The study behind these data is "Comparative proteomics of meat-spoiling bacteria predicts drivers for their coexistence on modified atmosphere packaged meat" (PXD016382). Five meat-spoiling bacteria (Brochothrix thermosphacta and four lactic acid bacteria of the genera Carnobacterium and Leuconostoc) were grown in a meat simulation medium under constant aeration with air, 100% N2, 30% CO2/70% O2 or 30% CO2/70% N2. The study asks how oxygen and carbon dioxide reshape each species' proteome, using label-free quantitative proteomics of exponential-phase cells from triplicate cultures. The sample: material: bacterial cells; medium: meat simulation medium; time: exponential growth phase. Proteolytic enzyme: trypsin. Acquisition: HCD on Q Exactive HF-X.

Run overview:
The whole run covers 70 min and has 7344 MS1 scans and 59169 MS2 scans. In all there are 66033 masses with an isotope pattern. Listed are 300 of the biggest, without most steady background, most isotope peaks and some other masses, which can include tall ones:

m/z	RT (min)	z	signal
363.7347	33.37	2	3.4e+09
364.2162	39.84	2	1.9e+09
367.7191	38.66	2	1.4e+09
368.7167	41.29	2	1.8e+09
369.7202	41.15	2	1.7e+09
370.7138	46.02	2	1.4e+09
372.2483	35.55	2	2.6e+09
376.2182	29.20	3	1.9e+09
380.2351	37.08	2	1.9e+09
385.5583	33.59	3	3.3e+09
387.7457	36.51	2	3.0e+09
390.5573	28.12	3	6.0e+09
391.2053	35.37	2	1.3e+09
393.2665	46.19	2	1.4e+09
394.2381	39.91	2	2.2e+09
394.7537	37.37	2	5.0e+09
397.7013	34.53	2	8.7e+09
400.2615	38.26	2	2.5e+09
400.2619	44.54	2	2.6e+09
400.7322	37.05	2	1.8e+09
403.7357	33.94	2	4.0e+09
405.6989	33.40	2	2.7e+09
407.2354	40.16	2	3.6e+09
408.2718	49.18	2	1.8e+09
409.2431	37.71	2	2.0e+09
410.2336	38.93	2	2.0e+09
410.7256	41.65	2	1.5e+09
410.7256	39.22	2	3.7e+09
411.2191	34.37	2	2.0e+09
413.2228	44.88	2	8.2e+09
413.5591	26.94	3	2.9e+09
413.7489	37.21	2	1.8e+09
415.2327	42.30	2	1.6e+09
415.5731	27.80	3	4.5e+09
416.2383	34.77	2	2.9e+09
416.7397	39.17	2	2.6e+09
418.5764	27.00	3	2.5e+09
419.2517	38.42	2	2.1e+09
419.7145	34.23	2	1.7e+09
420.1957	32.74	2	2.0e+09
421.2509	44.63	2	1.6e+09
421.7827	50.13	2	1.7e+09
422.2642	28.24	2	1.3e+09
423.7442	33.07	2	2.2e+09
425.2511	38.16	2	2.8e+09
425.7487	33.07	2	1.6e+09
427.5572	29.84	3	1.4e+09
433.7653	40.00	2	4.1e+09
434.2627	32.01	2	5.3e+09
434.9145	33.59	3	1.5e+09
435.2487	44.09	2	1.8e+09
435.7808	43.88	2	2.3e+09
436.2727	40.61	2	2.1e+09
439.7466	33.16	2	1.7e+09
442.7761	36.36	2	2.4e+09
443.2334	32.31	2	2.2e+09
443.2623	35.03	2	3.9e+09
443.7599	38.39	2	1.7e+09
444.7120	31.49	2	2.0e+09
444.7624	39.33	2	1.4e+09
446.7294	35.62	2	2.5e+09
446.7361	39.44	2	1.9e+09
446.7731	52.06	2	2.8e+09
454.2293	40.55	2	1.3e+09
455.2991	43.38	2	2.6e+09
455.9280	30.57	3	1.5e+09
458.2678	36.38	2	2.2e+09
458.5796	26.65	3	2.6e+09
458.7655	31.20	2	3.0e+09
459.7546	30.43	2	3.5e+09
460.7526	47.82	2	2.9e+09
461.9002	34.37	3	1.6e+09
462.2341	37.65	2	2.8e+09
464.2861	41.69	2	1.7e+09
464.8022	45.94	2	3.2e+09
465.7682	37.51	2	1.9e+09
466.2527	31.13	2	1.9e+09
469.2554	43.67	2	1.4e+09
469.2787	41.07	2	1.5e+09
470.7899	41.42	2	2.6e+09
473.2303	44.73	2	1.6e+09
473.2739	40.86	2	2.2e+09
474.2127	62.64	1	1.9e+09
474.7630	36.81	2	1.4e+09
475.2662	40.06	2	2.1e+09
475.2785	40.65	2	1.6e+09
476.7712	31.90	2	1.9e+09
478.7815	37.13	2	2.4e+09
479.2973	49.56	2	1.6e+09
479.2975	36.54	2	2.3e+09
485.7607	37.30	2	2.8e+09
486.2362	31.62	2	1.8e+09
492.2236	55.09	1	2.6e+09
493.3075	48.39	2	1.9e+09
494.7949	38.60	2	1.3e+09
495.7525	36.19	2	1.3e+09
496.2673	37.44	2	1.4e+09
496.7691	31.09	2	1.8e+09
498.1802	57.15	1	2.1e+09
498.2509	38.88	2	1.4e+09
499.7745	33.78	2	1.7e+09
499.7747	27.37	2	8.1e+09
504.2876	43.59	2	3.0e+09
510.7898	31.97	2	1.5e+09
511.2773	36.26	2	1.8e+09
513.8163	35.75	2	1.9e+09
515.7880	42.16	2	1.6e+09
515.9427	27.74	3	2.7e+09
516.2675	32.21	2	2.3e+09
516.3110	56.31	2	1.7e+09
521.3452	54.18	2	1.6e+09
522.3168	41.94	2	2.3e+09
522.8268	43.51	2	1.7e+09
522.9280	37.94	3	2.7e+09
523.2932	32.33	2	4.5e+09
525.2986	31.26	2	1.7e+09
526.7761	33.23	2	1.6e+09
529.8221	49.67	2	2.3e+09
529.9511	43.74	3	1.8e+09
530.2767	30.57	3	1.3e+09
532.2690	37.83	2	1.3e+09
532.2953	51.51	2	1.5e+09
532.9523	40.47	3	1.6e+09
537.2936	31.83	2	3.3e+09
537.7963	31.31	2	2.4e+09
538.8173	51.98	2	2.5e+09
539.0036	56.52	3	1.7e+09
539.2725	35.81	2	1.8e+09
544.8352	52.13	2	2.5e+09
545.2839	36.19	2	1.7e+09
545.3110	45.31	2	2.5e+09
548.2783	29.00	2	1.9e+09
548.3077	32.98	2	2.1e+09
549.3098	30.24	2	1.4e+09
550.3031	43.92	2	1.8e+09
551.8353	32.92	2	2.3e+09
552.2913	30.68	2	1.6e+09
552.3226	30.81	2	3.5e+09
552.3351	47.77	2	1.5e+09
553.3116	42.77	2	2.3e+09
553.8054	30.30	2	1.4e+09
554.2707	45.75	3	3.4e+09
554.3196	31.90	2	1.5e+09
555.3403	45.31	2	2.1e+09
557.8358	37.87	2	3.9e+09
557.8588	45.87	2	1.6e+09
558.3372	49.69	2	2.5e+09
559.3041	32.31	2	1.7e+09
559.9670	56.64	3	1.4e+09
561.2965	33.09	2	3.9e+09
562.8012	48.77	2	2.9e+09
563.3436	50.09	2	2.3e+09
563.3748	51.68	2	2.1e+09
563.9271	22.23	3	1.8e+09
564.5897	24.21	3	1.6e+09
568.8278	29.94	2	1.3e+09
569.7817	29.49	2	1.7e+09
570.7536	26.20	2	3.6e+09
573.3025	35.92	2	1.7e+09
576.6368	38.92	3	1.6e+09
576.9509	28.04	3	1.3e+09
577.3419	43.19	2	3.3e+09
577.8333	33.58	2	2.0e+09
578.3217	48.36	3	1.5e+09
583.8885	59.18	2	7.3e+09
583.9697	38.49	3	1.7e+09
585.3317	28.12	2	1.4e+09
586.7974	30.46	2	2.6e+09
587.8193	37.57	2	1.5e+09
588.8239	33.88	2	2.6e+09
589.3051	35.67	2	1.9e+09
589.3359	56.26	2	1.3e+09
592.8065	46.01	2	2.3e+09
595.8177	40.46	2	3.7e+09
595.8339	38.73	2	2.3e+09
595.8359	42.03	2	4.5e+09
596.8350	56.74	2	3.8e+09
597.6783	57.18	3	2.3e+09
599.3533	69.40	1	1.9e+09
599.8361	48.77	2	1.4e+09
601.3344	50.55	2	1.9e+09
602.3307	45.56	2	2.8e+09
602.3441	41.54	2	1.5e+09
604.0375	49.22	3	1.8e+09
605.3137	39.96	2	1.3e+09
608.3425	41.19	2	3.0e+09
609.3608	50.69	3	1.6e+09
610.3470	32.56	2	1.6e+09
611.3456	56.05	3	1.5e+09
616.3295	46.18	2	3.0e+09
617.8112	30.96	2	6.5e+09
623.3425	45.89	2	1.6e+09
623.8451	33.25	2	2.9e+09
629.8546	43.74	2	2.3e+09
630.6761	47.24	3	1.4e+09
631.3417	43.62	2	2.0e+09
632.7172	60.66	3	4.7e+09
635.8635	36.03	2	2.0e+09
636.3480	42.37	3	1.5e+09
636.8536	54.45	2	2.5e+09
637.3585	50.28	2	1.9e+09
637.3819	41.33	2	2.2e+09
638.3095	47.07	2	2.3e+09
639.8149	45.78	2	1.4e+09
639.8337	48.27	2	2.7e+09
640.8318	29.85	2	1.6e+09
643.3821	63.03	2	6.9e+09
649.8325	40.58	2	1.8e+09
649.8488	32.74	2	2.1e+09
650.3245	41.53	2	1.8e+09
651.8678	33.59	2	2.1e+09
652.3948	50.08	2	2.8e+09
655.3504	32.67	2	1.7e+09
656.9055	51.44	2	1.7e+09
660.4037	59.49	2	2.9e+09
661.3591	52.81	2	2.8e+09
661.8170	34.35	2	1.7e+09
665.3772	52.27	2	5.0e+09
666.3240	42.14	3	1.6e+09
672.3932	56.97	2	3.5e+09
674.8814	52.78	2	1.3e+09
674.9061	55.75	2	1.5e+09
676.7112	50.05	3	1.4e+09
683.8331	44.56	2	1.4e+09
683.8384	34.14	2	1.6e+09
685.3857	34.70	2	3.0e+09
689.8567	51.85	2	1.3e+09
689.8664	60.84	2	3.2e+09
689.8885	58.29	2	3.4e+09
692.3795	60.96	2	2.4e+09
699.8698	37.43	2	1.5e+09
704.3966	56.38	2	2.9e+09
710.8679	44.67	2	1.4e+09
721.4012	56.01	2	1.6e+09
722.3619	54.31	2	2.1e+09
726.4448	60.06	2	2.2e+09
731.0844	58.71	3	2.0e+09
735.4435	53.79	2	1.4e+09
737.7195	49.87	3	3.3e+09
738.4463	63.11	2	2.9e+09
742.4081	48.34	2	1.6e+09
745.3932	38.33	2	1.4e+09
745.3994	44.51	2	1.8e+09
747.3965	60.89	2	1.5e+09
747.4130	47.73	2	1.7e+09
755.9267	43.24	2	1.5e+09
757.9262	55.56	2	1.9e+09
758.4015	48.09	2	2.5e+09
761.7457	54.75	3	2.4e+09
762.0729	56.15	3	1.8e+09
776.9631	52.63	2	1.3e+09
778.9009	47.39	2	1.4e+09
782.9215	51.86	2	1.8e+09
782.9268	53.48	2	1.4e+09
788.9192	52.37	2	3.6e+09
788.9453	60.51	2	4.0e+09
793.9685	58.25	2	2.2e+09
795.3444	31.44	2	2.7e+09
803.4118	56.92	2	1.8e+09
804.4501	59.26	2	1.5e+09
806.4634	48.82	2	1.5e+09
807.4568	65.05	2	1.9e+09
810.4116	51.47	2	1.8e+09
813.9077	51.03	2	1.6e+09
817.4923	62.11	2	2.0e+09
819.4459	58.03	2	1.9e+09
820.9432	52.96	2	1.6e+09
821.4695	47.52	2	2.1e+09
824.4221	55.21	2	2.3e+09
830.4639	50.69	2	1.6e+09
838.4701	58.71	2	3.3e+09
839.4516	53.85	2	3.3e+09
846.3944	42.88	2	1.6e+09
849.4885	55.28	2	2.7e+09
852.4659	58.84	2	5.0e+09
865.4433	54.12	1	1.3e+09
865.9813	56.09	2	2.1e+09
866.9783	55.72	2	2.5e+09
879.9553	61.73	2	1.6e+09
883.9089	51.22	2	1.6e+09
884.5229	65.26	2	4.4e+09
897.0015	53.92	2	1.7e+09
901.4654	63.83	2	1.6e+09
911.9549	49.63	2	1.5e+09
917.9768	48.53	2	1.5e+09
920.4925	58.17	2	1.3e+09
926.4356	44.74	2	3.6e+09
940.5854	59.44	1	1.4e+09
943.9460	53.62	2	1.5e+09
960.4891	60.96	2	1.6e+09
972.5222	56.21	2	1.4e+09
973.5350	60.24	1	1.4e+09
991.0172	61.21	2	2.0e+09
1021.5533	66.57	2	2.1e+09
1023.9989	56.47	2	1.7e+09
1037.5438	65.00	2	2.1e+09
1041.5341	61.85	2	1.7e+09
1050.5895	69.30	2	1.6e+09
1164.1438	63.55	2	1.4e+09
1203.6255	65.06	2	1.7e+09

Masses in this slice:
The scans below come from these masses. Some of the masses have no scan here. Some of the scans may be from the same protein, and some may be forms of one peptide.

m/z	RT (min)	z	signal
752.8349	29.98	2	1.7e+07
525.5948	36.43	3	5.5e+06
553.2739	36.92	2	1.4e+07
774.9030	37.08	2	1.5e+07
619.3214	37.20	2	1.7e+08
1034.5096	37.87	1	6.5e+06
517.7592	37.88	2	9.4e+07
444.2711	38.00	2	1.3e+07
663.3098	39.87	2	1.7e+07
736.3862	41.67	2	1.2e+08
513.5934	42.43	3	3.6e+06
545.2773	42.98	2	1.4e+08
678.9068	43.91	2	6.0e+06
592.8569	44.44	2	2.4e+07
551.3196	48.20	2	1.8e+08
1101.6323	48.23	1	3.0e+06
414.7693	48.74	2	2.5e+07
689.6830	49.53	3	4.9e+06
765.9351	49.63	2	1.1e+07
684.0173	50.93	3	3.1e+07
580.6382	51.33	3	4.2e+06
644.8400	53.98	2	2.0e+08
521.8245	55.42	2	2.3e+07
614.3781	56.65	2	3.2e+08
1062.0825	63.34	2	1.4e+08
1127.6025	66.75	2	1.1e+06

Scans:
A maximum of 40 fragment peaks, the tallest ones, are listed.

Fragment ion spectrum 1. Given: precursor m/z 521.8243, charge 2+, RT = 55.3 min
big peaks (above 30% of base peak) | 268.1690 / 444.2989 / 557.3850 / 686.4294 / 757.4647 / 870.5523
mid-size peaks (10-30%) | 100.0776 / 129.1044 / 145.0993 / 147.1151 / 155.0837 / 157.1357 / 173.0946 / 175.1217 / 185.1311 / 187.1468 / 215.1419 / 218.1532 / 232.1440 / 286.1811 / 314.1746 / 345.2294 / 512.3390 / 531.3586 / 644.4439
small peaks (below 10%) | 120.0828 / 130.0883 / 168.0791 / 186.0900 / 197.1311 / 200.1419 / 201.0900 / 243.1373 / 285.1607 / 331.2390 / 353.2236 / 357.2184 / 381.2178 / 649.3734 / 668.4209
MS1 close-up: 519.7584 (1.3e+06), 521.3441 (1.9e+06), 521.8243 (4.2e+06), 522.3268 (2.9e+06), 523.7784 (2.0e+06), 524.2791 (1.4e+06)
Ranked matches:
#1 ATLAELVIGR (high, 99%)
Labelled peaks: y7 757.4647, y6 686.4294, y5 557.3850, b3-H2O 268.1690, y4 444.2989, y8 870.5523, y3 345.2294, b2 173.0946, a2 145.0993, int. LA 185.1311, y2 232.1440, int. LA-CO 157.1357, b3 286.1811, int. TL 215.1419, int. TL-CO 187.1468, int. LAE 314.1746, b2-H2O 155.0837, y1 175.1217, int. EL 243.1373, b4 357.2184, int. AE 201.0900, int. TL-H2O 197.1311, y6-H2O 668.4209
Likely interfering peptide: QGVILSIIAK/2 at m/z 521.34, with y1 147.1151, b2 186.0900, y2 218.1532, b3 285.1607, y3 331.2390, y5 531.3586, y6 644.4439

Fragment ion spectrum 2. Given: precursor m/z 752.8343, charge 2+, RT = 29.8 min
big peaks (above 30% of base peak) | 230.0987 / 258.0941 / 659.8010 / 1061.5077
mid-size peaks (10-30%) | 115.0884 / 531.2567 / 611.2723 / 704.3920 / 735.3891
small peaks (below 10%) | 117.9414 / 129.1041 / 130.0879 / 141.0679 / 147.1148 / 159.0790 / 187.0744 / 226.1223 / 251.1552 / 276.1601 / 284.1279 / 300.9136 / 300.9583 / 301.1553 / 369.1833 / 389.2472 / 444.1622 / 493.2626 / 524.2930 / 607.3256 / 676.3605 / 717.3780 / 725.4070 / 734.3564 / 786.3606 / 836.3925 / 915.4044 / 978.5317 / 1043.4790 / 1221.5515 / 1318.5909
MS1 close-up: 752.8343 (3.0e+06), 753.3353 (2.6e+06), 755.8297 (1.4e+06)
Ranked matches:
#1 GEPC[Carbamidomethyl]PQC[Carbamidomethyl]GTEIEK (high, 99%)
Labelled peaks: y11++ 659.8010, y9 1061.5077, int. PC[Carbamidomethyl] 258.0941, int. PC[Carbamidomethyl]-CO 230.0987, y9++ 531.2567, y10++ 611.2723, y11 1318.5909, a2 159.0790, b2 187.0744, y1 147.1148, y7 836.3925, y2 276.1601, y10 1221.5515, y6 676.3605, y1-H2O 129.1041, b4 444.1622, y3 389.2472, int. PQ 226.1223, y1-NH3 130.0879, b3 284.1279

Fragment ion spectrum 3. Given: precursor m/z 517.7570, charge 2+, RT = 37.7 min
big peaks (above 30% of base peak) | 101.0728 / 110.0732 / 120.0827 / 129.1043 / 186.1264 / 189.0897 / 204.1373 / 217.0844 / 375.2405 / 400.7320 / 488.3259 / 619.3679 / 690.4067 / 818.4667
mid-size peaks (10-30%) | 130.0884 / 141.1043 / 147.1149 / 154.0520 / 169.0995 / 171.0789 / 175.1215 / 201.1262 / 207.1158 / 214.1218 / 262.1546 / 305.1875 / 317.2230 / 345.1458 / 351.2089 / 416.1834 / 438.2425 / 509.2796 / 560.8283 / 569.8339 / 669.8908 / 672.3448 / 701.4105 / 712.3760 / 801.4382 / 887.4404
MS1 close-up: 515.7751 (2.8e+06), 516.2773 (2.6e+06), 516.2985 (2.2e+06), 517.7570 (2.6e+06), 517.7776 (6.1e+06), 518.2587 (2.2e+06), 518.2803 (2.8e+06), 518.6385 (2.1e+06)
Ranked matches:
#1 FSQYASFGK (high, 99%)
Labelled peaks: immonium F 120.0827, y2-H2O 186.1264, y1-H2O 129.1043, y2 204.1373, immonium Q 101.0728, y3 351.2089, y1 147.1149, y6 672.3448, a2 207.1158, y4 438.2425, y5 509.2796, y8 887.4404, y1-NH3 130.0884

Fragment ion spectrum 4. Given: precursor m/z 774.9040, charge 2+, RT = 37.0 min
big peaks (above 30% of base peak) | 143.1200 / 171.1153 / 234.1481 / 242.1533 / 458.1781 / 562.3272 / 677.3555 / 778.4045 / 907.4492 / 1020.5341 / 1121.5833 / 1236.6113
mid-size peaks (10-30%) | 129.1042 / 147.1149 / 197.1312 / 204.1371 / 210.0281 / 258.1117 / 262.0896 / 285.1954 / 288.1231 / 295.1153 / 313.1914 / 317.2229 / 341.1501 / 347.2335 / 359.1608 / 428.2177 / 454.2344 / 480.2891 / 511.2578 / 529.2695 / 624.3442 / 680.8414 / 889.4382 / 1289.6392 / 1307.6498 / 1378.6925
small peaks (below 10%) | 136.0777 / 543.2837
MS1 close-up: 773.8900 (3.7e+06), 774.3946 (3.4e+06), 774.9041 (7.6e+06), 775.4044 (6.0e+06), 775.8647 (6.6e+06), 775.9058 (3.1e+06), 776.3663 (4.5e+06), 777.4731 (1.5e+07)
Ranked matches:
#1 AVAADTIETN[Deamidated]GSAISK (high, 99%)
Labelled peaks: y9 907.4492, b3 242.1533, b2 171.1153, a2 143.1200, y8 778.4045, y7 677.3555, y10 1020.5341, y2 234.1481, y12 1236.6113, y11 1121.5833, y6 562.3272, int. AAD 258.1117, b6 529.2695, b4 313.1914, y9-H2O 889.4382, int. AADT 359.1608, y14 1378.6925, y13 1307.6498, y1 147.1149, b5 428.2177, b6-H2O 511.2578, y1-H2O 129.1042, y3 347.2335, a4 285.1954, int. ADT 288.1231, y13-H2O 1289.6392, b7-H2O 624.3442, y14-H2O++ 680.8414

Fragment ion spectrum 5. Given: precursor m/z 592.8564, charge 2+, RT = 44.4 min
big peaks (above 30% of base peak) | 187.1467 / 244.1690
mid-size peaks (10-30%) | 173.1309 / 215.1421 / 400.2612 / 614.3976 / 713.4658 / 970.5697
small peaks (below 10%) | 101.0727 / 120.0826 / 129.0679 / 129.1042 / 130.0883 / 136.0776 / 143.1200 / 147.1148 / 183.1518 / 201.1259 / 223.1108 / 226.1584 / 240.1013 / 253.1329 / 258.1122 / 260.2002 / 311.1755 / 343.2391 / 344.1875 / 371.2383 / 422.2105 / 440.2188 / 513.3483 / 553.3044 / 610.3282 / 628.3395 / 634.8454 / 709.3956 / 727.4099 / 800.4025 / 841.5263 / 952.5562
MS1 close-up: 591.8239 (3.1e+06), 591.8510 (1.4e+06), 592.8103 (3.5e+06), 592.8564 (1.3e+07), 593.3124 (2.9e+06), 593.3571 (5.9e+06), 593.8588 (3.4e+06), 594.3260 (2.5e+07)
Ranked matches:
#1 TIEQVTIGVPK (high, 99%)
Labelled peaks: a2 187.1467, y2 244.1690, y9 970.5697, b2 215.1421, int. VT-CO 173.1309, y6 614.3976, y4 400.2612, y7 713.4658, y1-H2O 129.1042, y8 841.5263, int. EQ-H2O 240.1013, y1 147.1148, int. VT 201.1259, immonium Q 101.0727, int. EQ 258.1122, y2-H2O 226.1584, y5 513.3483, y3 343.2391, b3 344.1875, b5-H2O 553.3044, y9-H2O 952.5562, y1-NH3 130.0883

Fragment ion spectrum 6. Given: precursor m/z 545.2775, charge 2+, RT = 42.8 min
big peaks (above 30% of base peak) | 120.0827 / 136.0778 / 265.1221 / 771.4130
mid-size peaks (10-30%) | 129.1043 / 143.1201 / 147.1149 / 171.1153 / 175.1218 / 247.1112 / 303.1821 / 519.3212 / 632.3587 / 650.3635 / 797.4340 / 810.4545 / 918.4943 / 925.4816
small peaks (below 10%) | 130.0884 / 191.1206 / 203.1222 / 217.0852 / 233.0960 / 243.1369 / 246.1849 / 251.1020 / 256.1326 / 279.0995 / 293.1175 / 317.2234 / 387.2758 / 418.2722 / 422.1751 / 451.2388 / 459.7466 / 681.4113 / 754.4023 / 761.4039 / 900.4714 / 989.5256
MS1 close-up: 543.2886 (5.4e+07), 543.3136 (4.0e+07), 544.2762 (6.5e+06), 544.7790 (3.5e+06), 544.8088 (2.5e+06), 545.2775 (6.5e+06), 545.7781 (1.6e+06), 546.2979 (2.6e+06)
Ranked matches:
#1 EYFMTTAVK (high, 99%)
Labelled peaks: immonium F 120.0827, immonium Y 136.0778, a2 265.1221, y5 519.3212, y6-H2O 632.3587, y6 650.3635, y1-H2O 129.1043, y7 797.4340, int. AV-CO 143.1201, int. AV 171.1153, y1 147.1149, y4 418.2722, b3-H2O 422.1751, y1-NH3 130.0884, y2 246.1849, b2 293.1175, y3 317.2234

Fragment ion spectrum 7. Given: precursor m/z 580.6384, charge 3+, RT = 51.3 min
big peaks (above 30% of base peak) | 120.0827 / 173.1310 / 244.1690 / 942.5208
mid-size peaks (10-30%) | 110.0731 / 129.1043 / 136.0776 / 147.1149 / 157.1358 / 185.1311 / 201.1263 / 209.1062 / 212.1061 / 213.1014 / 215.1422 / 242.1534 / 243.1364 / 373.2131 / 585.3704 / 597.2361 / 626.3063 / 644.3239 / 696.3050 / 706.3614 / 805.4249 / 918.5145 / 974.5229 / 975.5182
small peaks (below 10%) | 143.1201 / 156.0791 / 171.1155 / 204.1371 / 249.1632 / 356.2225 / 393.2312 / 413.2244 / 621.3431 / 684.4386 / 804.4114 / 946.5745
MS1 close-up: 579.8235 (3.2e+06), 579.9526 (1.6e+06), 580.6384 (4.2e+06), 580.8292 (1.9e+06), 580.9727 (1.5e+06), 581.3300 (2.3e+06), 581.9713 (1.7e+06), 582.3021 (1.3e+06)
Ranked matches:
#1 HGVVLDSSTSIFNGIGH (fairly high, 85%)
#2 something unlisted (very low, 15%)
Labelled peaks: immonium F 120.0827, y2 213.1014, y6 644.3239, immonium H 110.0731, b6 621.3431, y1 156.0791, b4 393.2312

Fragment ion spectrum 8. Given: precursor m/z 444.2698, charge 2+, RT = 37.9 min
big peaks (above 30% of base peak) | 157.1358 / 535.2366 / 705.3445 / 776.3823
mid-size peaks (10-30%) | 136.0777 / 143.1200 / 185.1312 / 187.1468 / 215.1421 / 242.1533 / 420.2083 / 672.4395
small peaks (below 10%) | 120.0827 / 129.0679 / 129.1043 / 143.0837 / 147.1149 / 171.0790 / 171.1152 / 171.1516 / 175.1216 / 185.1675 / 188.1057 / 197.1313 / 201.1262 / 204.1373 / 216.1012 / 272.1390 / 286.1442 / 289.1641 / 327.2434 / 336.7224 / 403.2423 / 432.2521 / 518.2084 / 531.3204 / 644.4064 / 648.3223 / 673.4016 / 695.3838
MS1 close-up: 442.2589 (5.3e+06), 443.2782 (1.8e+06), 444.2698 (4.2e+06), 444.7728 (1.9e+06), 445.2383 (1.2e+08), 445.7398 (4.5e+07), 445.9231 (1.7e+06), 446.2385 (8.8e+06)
Ranked matches:
#1 EIIVVEGK with an M+1 precursor (medium, 75%)
#2 something unlisted (very low, 25%)
Labelled peaks: a2 215.1421, y1-H2O 129.1043, y1 147.1149, y5 531.3204, y4 432.2521, y2 204.1373, y6 644.4064

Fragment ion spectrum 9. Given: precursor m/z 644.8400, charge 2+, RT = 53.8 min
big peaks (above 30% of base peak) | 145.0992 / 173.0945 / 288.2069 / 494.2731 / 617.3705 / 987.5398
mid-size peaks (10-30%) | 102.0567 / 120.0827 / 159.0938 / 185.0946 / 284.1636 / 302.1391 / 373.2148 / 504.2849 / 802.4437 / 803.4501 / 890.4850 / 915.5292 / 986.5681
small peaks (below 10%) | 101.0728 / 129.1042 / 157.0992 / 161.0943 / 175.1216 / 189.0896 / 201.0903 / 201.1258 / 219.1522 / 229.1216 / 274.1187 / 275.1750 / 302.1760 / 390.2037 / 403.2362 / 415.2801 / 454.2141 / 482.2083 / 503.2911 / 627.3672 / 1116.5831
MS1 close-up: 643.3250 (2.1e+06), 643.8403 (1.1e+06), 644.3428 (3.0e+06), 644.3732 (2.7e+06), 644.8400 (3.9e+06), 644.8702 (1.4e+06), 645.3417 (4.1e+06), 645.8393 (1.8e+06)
Ranked matches:
#1 TAEPSWLTDLR (high, 99%)
Labelled peaks: y8 987.5398, b2 173.0945, a2 145.0992, y2 288.2069, y8++ 494.2731, y5 617.3705, y4 504.2849, y6 803.4501, y7 890.4850, b3 302.1391, int. PS 185.0946, immonium W 159.0938, immonium E 102.0567, y9 1116.5831, y1 175.1216, int. PS-CO 157.0992, int. DL-CO 201.1258, y3 403.2362, int. DL 229.1216, int. AE 201.0903

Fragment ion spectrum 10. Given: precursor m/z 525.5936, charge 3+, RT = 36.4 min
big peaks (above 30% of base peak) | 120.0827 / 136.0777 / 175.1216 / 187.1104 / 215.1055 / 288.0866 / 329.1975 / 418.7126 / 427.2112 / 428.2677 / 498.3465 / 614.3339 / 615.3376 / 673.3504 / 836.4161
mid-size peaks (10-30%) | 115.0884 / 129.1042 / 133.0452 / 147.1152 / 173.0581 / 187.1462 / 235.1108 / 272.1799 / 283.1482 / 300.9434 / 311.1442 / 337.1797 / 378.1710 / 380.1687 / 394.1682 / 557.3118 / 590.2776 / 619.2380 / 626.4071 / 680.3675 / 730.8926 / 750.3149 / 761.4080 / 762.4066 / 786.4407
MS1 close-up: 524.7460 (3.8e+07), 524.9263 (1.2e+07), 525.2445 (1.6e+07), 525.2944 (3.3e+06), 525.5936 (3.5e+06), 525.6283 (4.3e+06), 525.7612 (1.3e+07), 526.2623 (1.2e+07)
Ranked matches:
#1 GTHYC[Carbamidomethyl]PAC[Carbamidomethyl]QPLLR with an M+2 precursor (fairly high, 90%)
Labelled peaks: immonium Y 136.0777, y4 498.3465, y1 175.1216, immonium C(cam) 133.0452, b5 619.2380, y6 786.4407, b7++ 394.1682, y5 626.4071

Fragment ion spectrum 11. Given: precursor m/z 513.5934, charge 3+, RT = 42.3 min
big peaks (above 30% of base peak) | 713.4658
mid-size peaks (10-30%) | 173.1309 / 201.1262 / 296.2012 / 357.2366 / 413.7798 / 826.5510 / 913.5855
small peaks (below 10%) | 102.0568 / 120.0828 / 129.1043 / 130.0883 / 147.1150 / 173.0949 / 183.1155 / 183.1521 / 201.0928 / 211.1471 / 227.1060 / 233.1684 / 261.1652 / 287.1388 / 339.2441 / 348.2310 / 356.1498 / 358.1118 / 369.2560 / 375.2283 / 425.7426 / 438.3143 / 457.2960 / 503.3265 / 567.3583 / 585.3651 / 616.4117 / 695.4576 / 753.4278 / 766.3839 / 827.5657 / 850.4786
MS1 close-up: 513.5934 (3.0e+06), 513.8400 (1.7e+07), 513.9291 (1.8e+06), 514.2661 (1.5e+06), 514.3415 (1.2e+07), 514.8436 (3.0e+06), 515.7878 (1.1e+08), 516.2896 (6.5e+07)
Ranked matches:
#1 AEEMDLPYVDKTK (fairly high, 90%)
Labelled peaks: a2 173.0949, y7 850.4786, y1 147.1150, y7++ 425.7426, y1-NH3 130.0883, y6 753.4278

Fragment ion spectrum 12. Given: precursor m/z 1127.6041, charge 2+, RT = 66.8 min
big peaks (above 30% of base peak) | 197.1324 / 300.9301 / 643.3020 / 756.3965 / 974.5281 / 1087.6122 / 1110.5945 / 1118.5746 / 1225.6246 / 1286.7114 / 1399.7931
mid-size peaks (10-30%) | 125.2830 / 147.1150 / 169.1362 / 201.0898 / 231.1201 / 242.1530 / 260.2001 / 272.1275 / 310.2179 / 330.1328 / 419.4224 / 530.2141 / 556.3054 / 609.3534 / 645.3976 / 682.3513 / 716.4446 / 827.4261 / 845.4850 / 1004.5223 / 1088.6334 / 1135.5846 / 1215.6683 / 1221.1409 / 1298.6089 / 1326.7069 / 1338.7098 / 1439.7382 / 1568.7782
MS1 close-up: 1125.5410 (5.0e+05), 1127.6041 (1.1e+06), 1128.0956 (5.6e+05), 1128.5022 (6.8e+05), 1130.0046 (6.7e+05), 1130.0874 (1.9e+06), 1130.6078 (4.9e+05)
Ranked matches:
#1 MVLQTIETIDPAFITSFAEK (fairly high, 90%)
Labelled peaks: y10 1110.5945, prec-H2O++ 1118.5746, y11 1225.6246, y12 1338.7098, b2 231.1201, y14 1568.7782, y13 1439.7382, y6 682.3513, y1 147.1150

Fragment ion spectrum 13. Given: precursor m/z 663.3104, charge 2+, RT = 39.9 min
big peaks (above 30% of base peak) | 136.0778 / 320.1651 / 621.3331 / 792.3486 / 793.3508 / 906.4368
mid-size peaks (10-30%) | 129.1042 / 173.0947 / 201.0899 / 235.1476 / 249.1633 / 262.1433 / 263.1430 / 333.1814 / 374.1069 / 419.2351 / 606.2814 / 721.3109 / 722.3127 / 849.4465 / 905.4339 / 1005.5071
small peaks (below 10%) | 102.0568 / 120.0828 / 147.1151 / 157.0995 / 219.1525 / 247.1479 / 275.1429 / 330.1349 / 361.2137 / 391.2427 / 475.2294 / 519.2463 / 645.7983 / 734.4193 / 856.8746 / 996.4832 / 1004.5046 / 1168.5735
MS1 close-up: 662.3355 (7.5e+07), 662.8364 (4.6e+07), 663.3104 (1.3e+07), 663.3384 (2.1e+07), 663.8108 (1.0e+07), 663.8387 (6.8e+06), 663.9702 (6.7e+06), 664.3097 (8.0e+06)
Ranked matches:
#1 AEEM[Oxidation]DLPYVDK (high, 99%)
Labelled peaks: immonium Y 136.0778, y5 621.3331, b2 201.0899, y1-H2O 129.1042, a2 173.0947, y2 262.1433, y7 849.4465, y1 147.1151, y3 361.2137, y6 734.4193, b3 330.1349, y8 996.4832, immonium E 102.0568, int. PYVD 475.2294
Likely interfering peptide: GVYVLADSGEGEK/2 at m/z 662.34, with b2 157.0995, b3 320.1651, y3 333.1814, b4 419.2351, y5 519.2463, y6 606.2814, y7 721.3109, y8 792.3486, y9 905.4339, y10 1004.5046

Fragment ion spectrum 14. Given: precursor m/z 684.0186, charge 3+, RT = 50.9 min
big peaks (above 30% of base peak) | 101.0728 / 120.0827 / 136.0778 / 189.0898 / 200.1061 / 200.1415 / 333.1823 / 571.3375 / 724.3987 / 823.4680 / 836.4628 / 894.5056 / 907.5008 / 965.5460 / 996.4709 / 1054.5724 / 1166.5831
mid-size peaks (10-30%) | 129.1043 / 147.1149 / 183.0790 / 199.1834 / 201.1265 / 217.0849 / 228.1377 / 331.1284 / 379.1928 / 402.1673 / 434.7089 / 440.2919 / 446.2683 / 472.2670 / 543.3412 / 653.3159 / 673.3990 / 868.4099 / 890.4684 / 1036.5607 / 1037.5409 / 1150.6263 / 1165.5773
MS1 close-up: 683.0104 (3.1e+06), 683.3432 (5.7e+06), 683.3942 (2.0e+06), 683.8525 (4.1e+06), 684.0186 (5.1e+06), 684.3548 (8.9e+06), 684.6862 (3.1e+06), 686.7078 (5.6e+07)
Ranked matches:
#1 MIHGVDSQQFAYNLIGEK (high, 99%)
Labelled peaks: immonium F 120.0827, y8 907.5008, y7 836.4628, y3 333.1823, y9 1054.5724, immonium Q 101.0728, immonium Y 136.0778, b9 996.4709, int. NL-CO 200.1415, y6 673.3990, y1 147.1149, y9-NH3 1037.5409, y4 446.2683, b6 653.3159, b8++ 434.7089, int. NL 228.1377, b8 868.4099, y8-NH3 890.4684, y1-H2O 129.1043, y9-H2O 1036.5607
Likely interfering peptide: DTGGAAAVESLTFK/2 at m/z 683.85, with b2 217.0849, b4 331.1284, b5 402.1673, y6 724.3987, y7 823.4680, y8 894.5056, y9 965.5460, y12 1150.6263

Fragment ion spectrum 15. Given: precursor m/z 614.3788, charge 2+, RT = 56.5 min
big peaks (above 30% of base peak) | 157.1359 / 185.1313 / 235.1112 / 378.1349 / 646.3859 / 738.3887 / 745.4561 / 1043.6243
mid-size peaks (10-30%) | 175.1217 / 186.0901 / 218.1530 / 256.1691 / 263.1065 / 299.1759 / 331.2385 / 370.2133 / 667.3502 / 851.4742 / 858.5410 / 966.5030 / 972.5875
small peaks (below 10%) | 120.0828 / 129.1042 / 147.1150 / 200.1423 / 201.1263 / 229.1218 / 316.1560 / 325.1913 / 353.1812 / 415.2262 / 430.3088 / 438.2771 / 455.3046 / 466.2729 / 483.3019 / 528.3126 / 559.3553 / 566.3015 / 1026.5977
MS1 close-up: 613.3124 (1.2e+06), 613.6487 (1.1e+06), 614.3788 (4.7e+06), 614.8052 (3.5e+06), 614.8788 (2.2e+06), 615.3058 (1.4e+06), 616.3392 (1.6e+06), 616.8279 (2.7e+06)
Ranked matches:
#1 AIANIVSEVIAK (high, 99%)
Labelled peaks: a2 157.1359, y7 745.4561, b2 185.1313, y6 646.3859, y10 1043.6243, int. AN 186.0901, b4 370.2133, y9 972.5875, int. IAN 299.1759, y8 858.5410, b3 256.1691, y3 331.2385, y2 218.1530, y2-NH3 201.1263, b5 483.3019, y2-H2O 200.1423, int. VSE 316.1560, y4 430.3088, int. VSEV 415.2262, y1 147.1150, int. EV 229.1218, b5-NH3 466.2729, y10-NH3 1026.5977, y1-H2O 129.1042, a5 455.3046, y5 559.3553
Likely interfering peptide: DFDIATYIDR/2 at m/z 614.80, with y1 175.1217, b2 263.1065, b3 378.1349, y4 566.3015, y5 667.3502, y6 738.3887, y7 851.4742, y8 966.5030

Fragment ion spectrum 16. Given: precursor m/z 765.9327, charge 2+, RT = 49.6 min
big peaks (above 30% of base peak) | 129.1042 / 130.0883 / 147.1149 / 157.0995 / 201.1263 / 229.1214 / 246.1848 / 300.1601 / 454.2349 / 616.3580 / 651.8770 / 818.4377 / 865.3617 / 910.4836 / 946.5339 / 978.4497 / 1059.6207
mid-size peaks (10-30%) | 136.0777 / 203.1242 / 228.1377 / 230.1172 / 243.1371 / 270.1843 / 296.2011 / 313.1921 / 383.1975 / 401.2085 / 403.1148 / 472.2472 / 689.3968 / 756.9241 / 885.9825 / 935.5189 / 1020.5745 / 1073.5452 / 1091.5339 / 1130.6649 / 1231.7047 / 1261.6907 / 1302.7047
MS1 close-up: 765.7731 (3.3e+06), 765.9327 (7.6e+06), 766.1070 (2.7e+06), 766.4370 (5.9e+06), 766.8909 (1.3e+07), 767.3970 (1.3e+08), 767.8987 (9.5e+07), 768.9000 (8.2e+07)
Ranked matches:
#1 DLATALKENSELVK (high, 99%)
Labelled peaks: y1-H2O 129.1042, y1 147.1149, b2 229.1214, a2 201.1263, y8 946.5339, b5-H2O 454.2349, b3 300.1601, y2 246.1848, y9 1059.6207, y12++ 651.8770, y7 818.4377, y11++ 616.3580, y1-NH3 130.0883, prec-H2O++ 756.9241, b4-H2O 383.1975, y10 1130.6649, b5 472.2472, y11 1231.7047, b4 401.2085, int. EL 243.1371, y6 689.3968

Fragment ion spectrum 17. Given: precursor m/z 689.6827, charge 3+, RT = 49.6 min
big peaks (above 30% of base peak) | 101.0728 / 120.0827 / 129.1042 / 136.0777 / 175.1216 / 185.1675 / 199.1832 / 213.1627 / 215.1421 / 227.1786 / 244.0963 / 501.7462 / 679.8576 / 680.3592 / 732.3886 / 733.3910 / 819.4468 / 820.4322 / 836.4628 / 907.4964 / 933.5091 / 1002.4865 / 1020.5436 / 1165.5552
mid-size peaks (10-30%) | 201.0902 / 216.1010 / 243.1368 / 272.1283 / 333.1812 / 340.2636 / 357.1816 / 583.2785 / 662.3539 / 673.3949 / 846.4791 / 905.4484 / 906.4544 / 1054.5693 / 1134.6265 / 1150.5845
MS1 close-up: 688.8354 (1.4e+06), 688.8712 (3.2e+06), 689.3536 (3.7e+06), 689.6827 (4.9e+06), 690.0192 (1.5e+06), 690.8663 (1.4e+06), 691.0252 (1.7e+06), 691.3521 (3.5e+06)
Ranked matches:
#1 M[Oxidation]IHGVDSQQFAYNLIGEK with an M+1 precursor (medium, 75%)
#2 MIH[Oxidation]GVDSQQFAYNLIGEK with an M+1 precursor (very low, 15%)
Labelled peaks for the first candidate: immonium Y 136.0777, immonium F 120.0827, y8 907.4964, y7 836.4628, y1-H2O 129.1042, immonium Q 101.0728, y3 333.1812, y9 1054.5693, y6 673.3949

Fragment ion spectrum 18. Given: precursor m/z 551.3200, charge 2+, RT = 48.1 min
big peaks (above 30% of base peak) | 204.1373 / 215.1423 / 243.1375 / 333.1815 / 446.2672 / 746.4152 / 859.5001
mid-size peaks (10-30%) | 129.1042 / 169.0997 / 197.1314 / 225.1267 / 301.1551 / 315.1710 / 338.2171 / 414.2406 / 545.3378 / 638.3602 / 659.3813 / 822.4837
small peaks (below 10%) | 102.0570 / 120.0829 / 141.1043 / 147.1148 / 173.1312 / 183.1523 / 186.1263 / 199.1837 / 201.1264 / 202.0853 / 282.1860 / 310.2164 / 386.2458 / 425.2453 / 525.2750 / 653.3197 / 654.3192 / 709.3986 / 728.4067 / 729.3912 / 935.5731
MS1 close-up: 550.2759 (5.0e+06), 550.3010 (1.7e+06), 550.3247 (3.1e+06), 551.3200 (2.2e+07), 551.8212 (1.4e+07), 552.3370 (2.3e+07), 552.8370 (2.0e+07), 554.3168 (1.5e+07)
Ranked matches:
#1 ELLSNVIEGK (high, 99%)
Labelled peaks: a2 215.1423, y7 746.4152, y8 859.5001, b2 243.1375, y2 204.1373, y4 446.2672, y3 333.1815, y6 659.3813, y3-H2O 315.1710, b6-H2O 638.3602, y5 545.3378, int. SNV 301.1551, b2-H2O 225.1267, int. LSNV 414.2406, y1-H2O 129.1042, int. LS 201.1264, int. SN 202.0853, int. LS-CO 173.1312, y2-H2O 186.1263, y1 147.1148, b4-H2O 425.2453, y7-NH3 729.3912, a1 102.0570, y7-H2O 728.4067

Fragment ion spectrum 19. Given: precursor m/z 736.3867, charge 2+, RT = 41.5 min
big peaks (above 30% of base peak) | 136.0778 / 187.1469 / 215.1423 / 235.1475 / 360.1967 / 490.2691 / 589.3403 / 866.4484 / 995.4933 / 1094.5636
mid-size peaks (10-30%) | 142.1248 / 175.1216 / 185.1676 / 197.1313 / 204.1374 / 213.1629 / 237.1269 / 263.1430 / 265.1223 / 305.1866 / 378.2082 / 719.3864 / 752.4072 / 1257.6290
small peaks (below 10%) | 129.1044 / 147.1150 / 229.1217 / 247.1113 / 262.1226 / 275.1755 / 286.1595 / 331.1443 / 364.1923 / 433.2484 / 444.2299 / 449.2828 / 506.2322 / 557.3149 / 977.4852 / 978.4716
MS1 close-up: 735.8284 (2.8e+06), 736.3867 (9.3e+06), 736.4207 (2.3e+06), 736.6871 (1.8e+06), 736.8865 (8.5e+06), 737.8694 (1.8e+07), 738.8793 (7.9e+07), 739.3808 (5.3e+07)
Ranked matches:
#1 LTYVENYVGQTGK (high, 99%)
Labelled peaks: immonium Y 136.0778, y9 995.4933, b3-H2O 360.1967, y5 490.2691, int. YV-CO 235.1475, y10 1094.5636, y8 866.4484, y6 589.3403, b2 215.1423, a2 187.1469, y11 1257.6290, y3 305.1866, y7 752.4072, int. YV 263.1430, int. TY-CO 237.1269, b3 378.2082, int. TY 265.1223, y2 204.1374, b2-H2O 197.1313, y9-NH3 978.4716, y9-H2O 977.4852, y1-H2O 129.1044, y1 147.1150, int. YVEN 506.2322, int. VE 229.1217, int. TY-H2O 247.1113, int. TYV 364.1923, y4 433.2484

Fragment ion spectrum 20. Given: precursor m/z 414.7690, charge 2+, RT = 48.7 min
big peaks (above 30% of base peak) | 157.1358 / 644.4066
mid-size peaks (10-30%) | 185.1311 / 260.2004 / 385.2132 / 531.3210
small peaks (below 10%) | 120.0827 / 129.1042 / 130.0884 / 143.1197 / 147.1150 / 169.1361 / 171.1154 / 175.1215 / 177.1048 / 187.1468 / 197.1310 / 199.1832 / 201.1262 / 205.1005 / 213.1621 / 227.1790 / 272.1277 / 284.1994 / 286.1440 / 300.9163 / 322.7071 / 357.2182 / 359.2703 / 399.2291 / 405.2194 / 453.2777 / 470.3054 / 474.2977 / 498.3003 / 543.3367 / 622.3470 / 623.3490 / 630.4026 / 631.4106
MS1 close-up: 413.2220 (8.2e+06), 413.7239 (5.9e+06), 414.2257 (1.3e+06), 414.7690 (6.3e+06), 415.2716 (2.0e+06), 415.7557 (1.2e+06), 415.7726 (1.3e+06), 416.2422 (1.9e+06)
Ranked matches:
#1 AILGDVLK (high, 99%)
Labelled peaks: a2 157.1358, y6 644.4066, b2 185.1311, y5 531.3210, y2 260.2004, int. LGDV 385.2132, int. LGD 286.1440, y1 147.1150, int. GDV 272.1277, y3 359.2703, y1-H2O 129.1042, int. IL-CO 199.1832, y1-NH3 130.0884, int. LG-CO 143.1197, int. LG 171.1154, y4 474.2977, int. ILGD 399.2291, y6++ 322.7071, int. ILG 284.1994, int. IL 227.1790, int. VL 213.1621

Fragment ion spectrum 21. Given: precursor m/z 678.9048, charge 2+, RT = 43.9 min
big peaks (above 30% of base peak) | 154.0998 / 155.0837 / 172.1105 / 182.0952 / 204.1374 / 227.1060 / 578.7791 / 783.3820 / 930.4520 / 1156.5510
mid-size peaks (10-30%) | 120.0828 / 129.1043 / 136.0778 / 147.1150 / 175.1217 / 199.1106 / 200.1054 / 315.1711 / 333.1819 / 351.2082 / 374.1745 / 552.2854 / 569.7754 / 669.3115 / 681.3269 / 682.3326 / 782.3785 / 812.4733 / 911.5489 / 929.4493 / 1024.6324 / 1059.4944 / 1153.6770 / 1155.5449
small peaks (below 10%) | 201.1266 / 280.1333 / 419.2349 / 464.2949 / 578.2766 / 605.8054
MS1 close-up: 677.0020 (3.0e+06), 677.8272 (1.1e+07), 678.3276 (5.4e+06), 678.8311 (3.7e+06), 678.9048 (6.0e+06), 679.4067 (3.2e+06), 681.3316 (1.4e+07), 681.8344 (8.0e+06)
Compared with scan 18, this peptide measures about 255.17 Da heavier. Recurring here: that scan's y1, y2 and y3.
Ranked matches:
#1 VRELLSNVIEGK (fairly high, 90%)
Labelled peaks: y2 204.1374, y1-H2O 129.1043, b8 911.5489, b10 1153.6770, y3 333.1819, b9 1024.6324, y1 147.1150, y3-H2O 315.1711, b7 812.4733
Likely interfering peptide: QAPEFTETFER/2 at m/z 677.83, with y1 175.1217, b2 200.1054, y4 552.2854, y5 681.3269, y6 782.3785, y7 929.4493, y9 1155.5449

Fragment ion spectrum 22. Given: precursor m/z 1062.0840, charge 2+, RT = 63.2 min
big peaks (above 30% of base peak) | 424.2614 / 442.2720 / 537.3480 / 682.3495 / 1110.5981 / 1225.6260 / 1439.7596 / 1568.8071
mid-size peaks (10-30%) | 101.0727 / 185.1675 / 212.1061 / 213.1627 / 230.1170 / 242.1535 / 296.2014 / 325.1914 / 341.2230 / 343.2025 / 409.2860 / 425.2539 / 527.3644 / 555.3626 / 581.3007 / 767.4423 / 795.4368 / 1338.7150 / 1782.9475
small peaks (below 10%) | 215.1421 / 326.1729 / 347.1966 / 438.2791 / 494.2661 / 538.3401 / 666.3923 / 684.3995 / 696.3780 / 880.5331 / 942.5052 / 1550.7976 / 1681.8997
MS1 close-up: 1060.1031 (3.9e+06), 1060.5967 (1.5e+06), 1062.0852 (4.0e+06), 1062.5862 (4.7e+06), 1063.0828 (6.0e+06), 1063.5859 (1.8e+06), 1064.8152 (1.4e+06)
Relative to scan 12, this peptide measures about 131.04 Da lighter. Recurring here: that scan's y6, y11, y12, y13 and y14.
Ranked matches:
#1 VLQTIETIDPAFITSFAEK (high, 99%)
Labelled peaks: y11 1225.6260, y14 1568.8071, b4-H2O 424.2614, b4 442.2720, y13 1439.7596, y6 682.3495, b5-H2O 537.3480, b3 341.2230, y12 1338.7150, immonium Q 101.0727, b2 213.1627, int. QT-H2O 212.1061, int. LQT-H2O 325.1914, b7-H2O 767.4423, y5 581.3007, a2 185.1675, int. QT 230.1170, b5 555.3626, y7 795.4368, int. LQ 242.1535, int. LQT 343.2025, a5 527.3644, y16 1782.9475, y15 1681.8997, y8 942.5052, y3 347.1966, int. IDP 326.1729, b6-H2O 666.3923, y14-H2O 1550.7976, int. TI 215.1421, y4 494.2661, b6 684.3995, b8-H2O 880.5331

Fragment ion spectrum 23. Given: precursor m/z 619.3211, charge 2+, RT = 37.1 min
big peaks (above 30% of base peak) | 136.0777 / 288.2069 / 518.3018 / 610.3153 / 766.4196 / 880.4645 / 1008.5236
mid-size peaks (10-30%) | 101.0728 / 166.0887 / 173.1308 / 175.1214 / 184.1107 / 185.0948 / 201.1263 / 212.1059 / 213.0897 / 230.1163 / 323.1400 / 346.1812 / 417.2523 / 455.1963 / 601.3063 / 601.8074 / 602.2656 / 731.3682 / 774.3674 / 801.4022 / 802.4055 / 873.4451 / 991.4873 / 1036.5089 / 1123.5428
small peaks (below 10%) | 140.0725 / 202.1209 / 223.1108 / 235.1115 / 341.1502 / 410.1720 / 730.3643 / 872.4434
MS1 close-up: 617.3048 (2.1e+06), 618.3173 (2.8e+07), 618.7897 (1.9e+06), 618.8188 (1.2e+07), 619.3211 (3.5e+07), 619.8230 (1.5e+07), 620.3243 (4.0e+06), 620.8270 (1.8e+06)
Ranked matches:
#1 QTQNFTTEIR (high, 99%)
Labelled peaks: prec-H2O++ 610.3153, y7 880.4645, y2 288.2069, y6 766.4196, y8 1008.5236, y4 518.3018, a1 101.0728, y1 175.1214, b2-H2O 212.1059, b2 230.1163, b4-NH3 455.1963, y3 417.2523, b5-NH3 602.2656, b2-NH3 213.0897, a2 202.1209, b3-NH3 341.1502

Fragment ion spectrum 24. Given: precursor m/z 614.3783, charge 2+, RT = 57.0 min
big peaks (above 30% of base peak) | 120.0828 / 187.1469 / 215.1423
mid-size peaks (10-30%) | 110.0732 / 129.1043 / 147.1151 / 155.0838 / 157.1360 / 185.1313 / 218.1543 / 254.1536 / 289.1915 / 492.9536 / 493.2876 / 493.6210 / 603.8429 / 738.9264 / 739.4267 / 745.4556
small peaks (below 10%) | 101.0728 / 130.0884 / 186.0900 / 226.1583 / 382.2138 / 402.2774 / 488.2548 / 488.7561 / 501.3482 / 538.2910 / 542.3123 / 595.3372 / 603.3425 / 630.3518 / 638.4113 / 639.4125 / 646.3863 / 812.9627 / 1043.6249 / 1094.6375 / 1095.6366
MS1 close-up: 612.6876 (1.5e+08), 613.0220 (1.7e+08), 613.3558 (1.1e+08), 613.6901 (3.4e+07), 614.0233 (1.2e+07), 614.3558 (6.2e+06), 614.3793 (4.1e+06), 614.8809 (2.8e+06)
Same precursor as scan 15 and at about the same time. Shared peaks include that scan's b2, y1, y2, y6, y7 and y10.
Ranked matches:
#1 AIANIVSEVIAK (fairly high, 90%)
Labelled peaks: a2 157.1360, y1-H2O 129.1043, y7 745.4556, b2 185.1313, y1 147.1151, y2 218.1543, y1-NH3 130.0884, y6 646.3863, y10 1043.6249

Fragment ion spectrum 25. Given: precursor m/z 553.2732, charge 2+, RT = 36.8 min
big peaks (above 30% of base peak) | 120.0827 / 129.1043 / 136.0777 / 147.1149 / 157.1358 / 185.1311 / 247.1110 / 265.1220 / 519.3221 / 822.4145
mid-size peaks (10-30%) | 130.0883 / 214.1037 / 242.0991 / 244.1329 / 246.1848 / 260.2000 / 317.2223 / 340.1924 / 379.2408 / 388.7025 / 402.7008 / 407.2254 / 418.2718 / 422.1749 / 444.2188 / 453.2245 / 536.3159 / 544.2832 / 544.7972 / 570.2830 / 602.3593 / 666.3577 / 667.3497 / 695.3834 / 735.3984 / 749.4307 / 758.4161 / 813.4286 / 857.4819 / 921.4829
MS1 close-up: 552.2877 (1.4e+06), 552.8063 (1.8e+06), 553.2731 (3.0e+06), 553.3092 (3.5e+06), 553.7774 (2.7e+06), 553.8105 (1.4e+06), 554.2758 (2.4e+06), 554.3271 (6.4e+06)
Relative to scan 6, the neutral mass is about 15.99 Da heavier. Shared peaks include scan 6's y1, y2, y3, y4 and y5. Moved by the same mass: that scan's y6 to 666.3577, y7 to 813.4286.
Ranked matches:
#1 EYFM[Oxidation]TTAVK (high, 99%)
Labelled peaks: immonium F 120.0827, immonium Y 136.0777, a2 265.1220, y1 147.1149, y1-H2O 129.1043, y5 519.3221, y6 666.3577, y1-NH3 130.0883, y7 813.4286, y7-CH4SO 749.4307, y6-CH4SO 602.3593, b3-H2O 422.1749, y2 246.1848, y4 418.2718, y3 317.2223

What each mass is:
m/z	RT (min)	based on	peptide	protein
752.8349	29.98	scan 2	GEPC[Carbamidomethyl]PQC[Carbamidomethyl]GTEIEK	mutM
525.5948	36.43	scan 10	GTHYC[Carbamidomethyl]PAC[Carbamidomethyl]QPLLR with an M+2 precursor	mutM
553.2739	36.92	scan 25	EYFM[Oxidation]TTAVK	sufD
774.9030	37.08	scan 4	AVAADTIETN[Deamidated]GSAISK	rnmV
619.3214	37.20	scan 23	QTQNFTTEIR	sufD
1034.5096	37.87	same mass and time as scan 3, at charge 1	FSQYASFGK	sufD
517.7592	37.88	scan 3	FSQYASFGK	sufD
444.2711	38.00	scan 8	EIIVVEGK with an M+1 precursor (uncertain)	rnmV, if the peptide is right
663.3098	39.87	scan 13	AEEM[Oxidation]DLPYVDK	sufD
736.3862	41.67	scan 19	LTYVENYVGQTGK	sufD
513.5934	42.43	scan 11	AEEMDLPYVDKTK	sufD
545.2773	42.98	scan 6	EYFMTTAVK	sufD
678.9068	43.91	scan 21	VRELLSNVIEGK	sufD
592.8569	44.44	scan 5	TIEQVTIGVPK	mutM
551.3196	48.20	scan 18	ELLSNVIEGK	sufD
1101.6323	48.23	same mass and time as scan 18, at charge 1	ELLSNVIEGK	sufD
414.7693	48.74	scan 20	AILGDVLK	rnmV
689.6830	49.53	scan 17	M[Oxidation]IHGVDSQQFAYNLIGEK with an M+1 precursor (site uncertain)	mutM
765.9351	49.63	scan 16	DLATALKENSELVK	sufD
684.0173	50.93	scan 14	MIHGVDSQQFAYNLIGEK	mutM
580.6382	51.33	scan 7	HGVVLDSSTSIFNGIGH	sufD
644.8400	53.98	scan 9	TAEPSWLTDLR	sufD
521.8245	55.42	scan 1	ATLAELVIGR	mutM
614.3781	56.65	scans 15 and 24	AIANIVSEVIAK	sufD
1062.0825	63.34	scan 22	VLQTIETIDPAFITSFAEK	sufD
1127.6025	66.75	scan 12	MVLQTIETIDPAFITSFAEK	sufD

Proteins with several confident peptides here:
- Scans 1, 2, 5, 10, 14 and 17: 5 peptides of Formamidopyrimidine-DNA glycosylase (mutM, A0A1D2JZZ8). These scans cover residues 12-50, 245-257 and 264-276 of its 277 residues.
- Scans 3, 6, 7, 9, 11, 12, 13, 15, 16, 18, 19, 21, 22, 23, 24 and 25: 14 peptides of Fe-S cluster assembly protein SufD (sufD, A0A1D2LDN5). These scans cover residues 1-31, 38-50, 59-67, 117-139, 198-210, 213-224, 296-305, 318-334 and 422-433 of its 436 residues.
- Scans 4 and 20: 2 peptides of Ribonuclease M5 (rnmV, A0A1D2L0G5). These scans cover residues 21-36 and 144-151 of its 187 residues. Scan 8 may belong here too.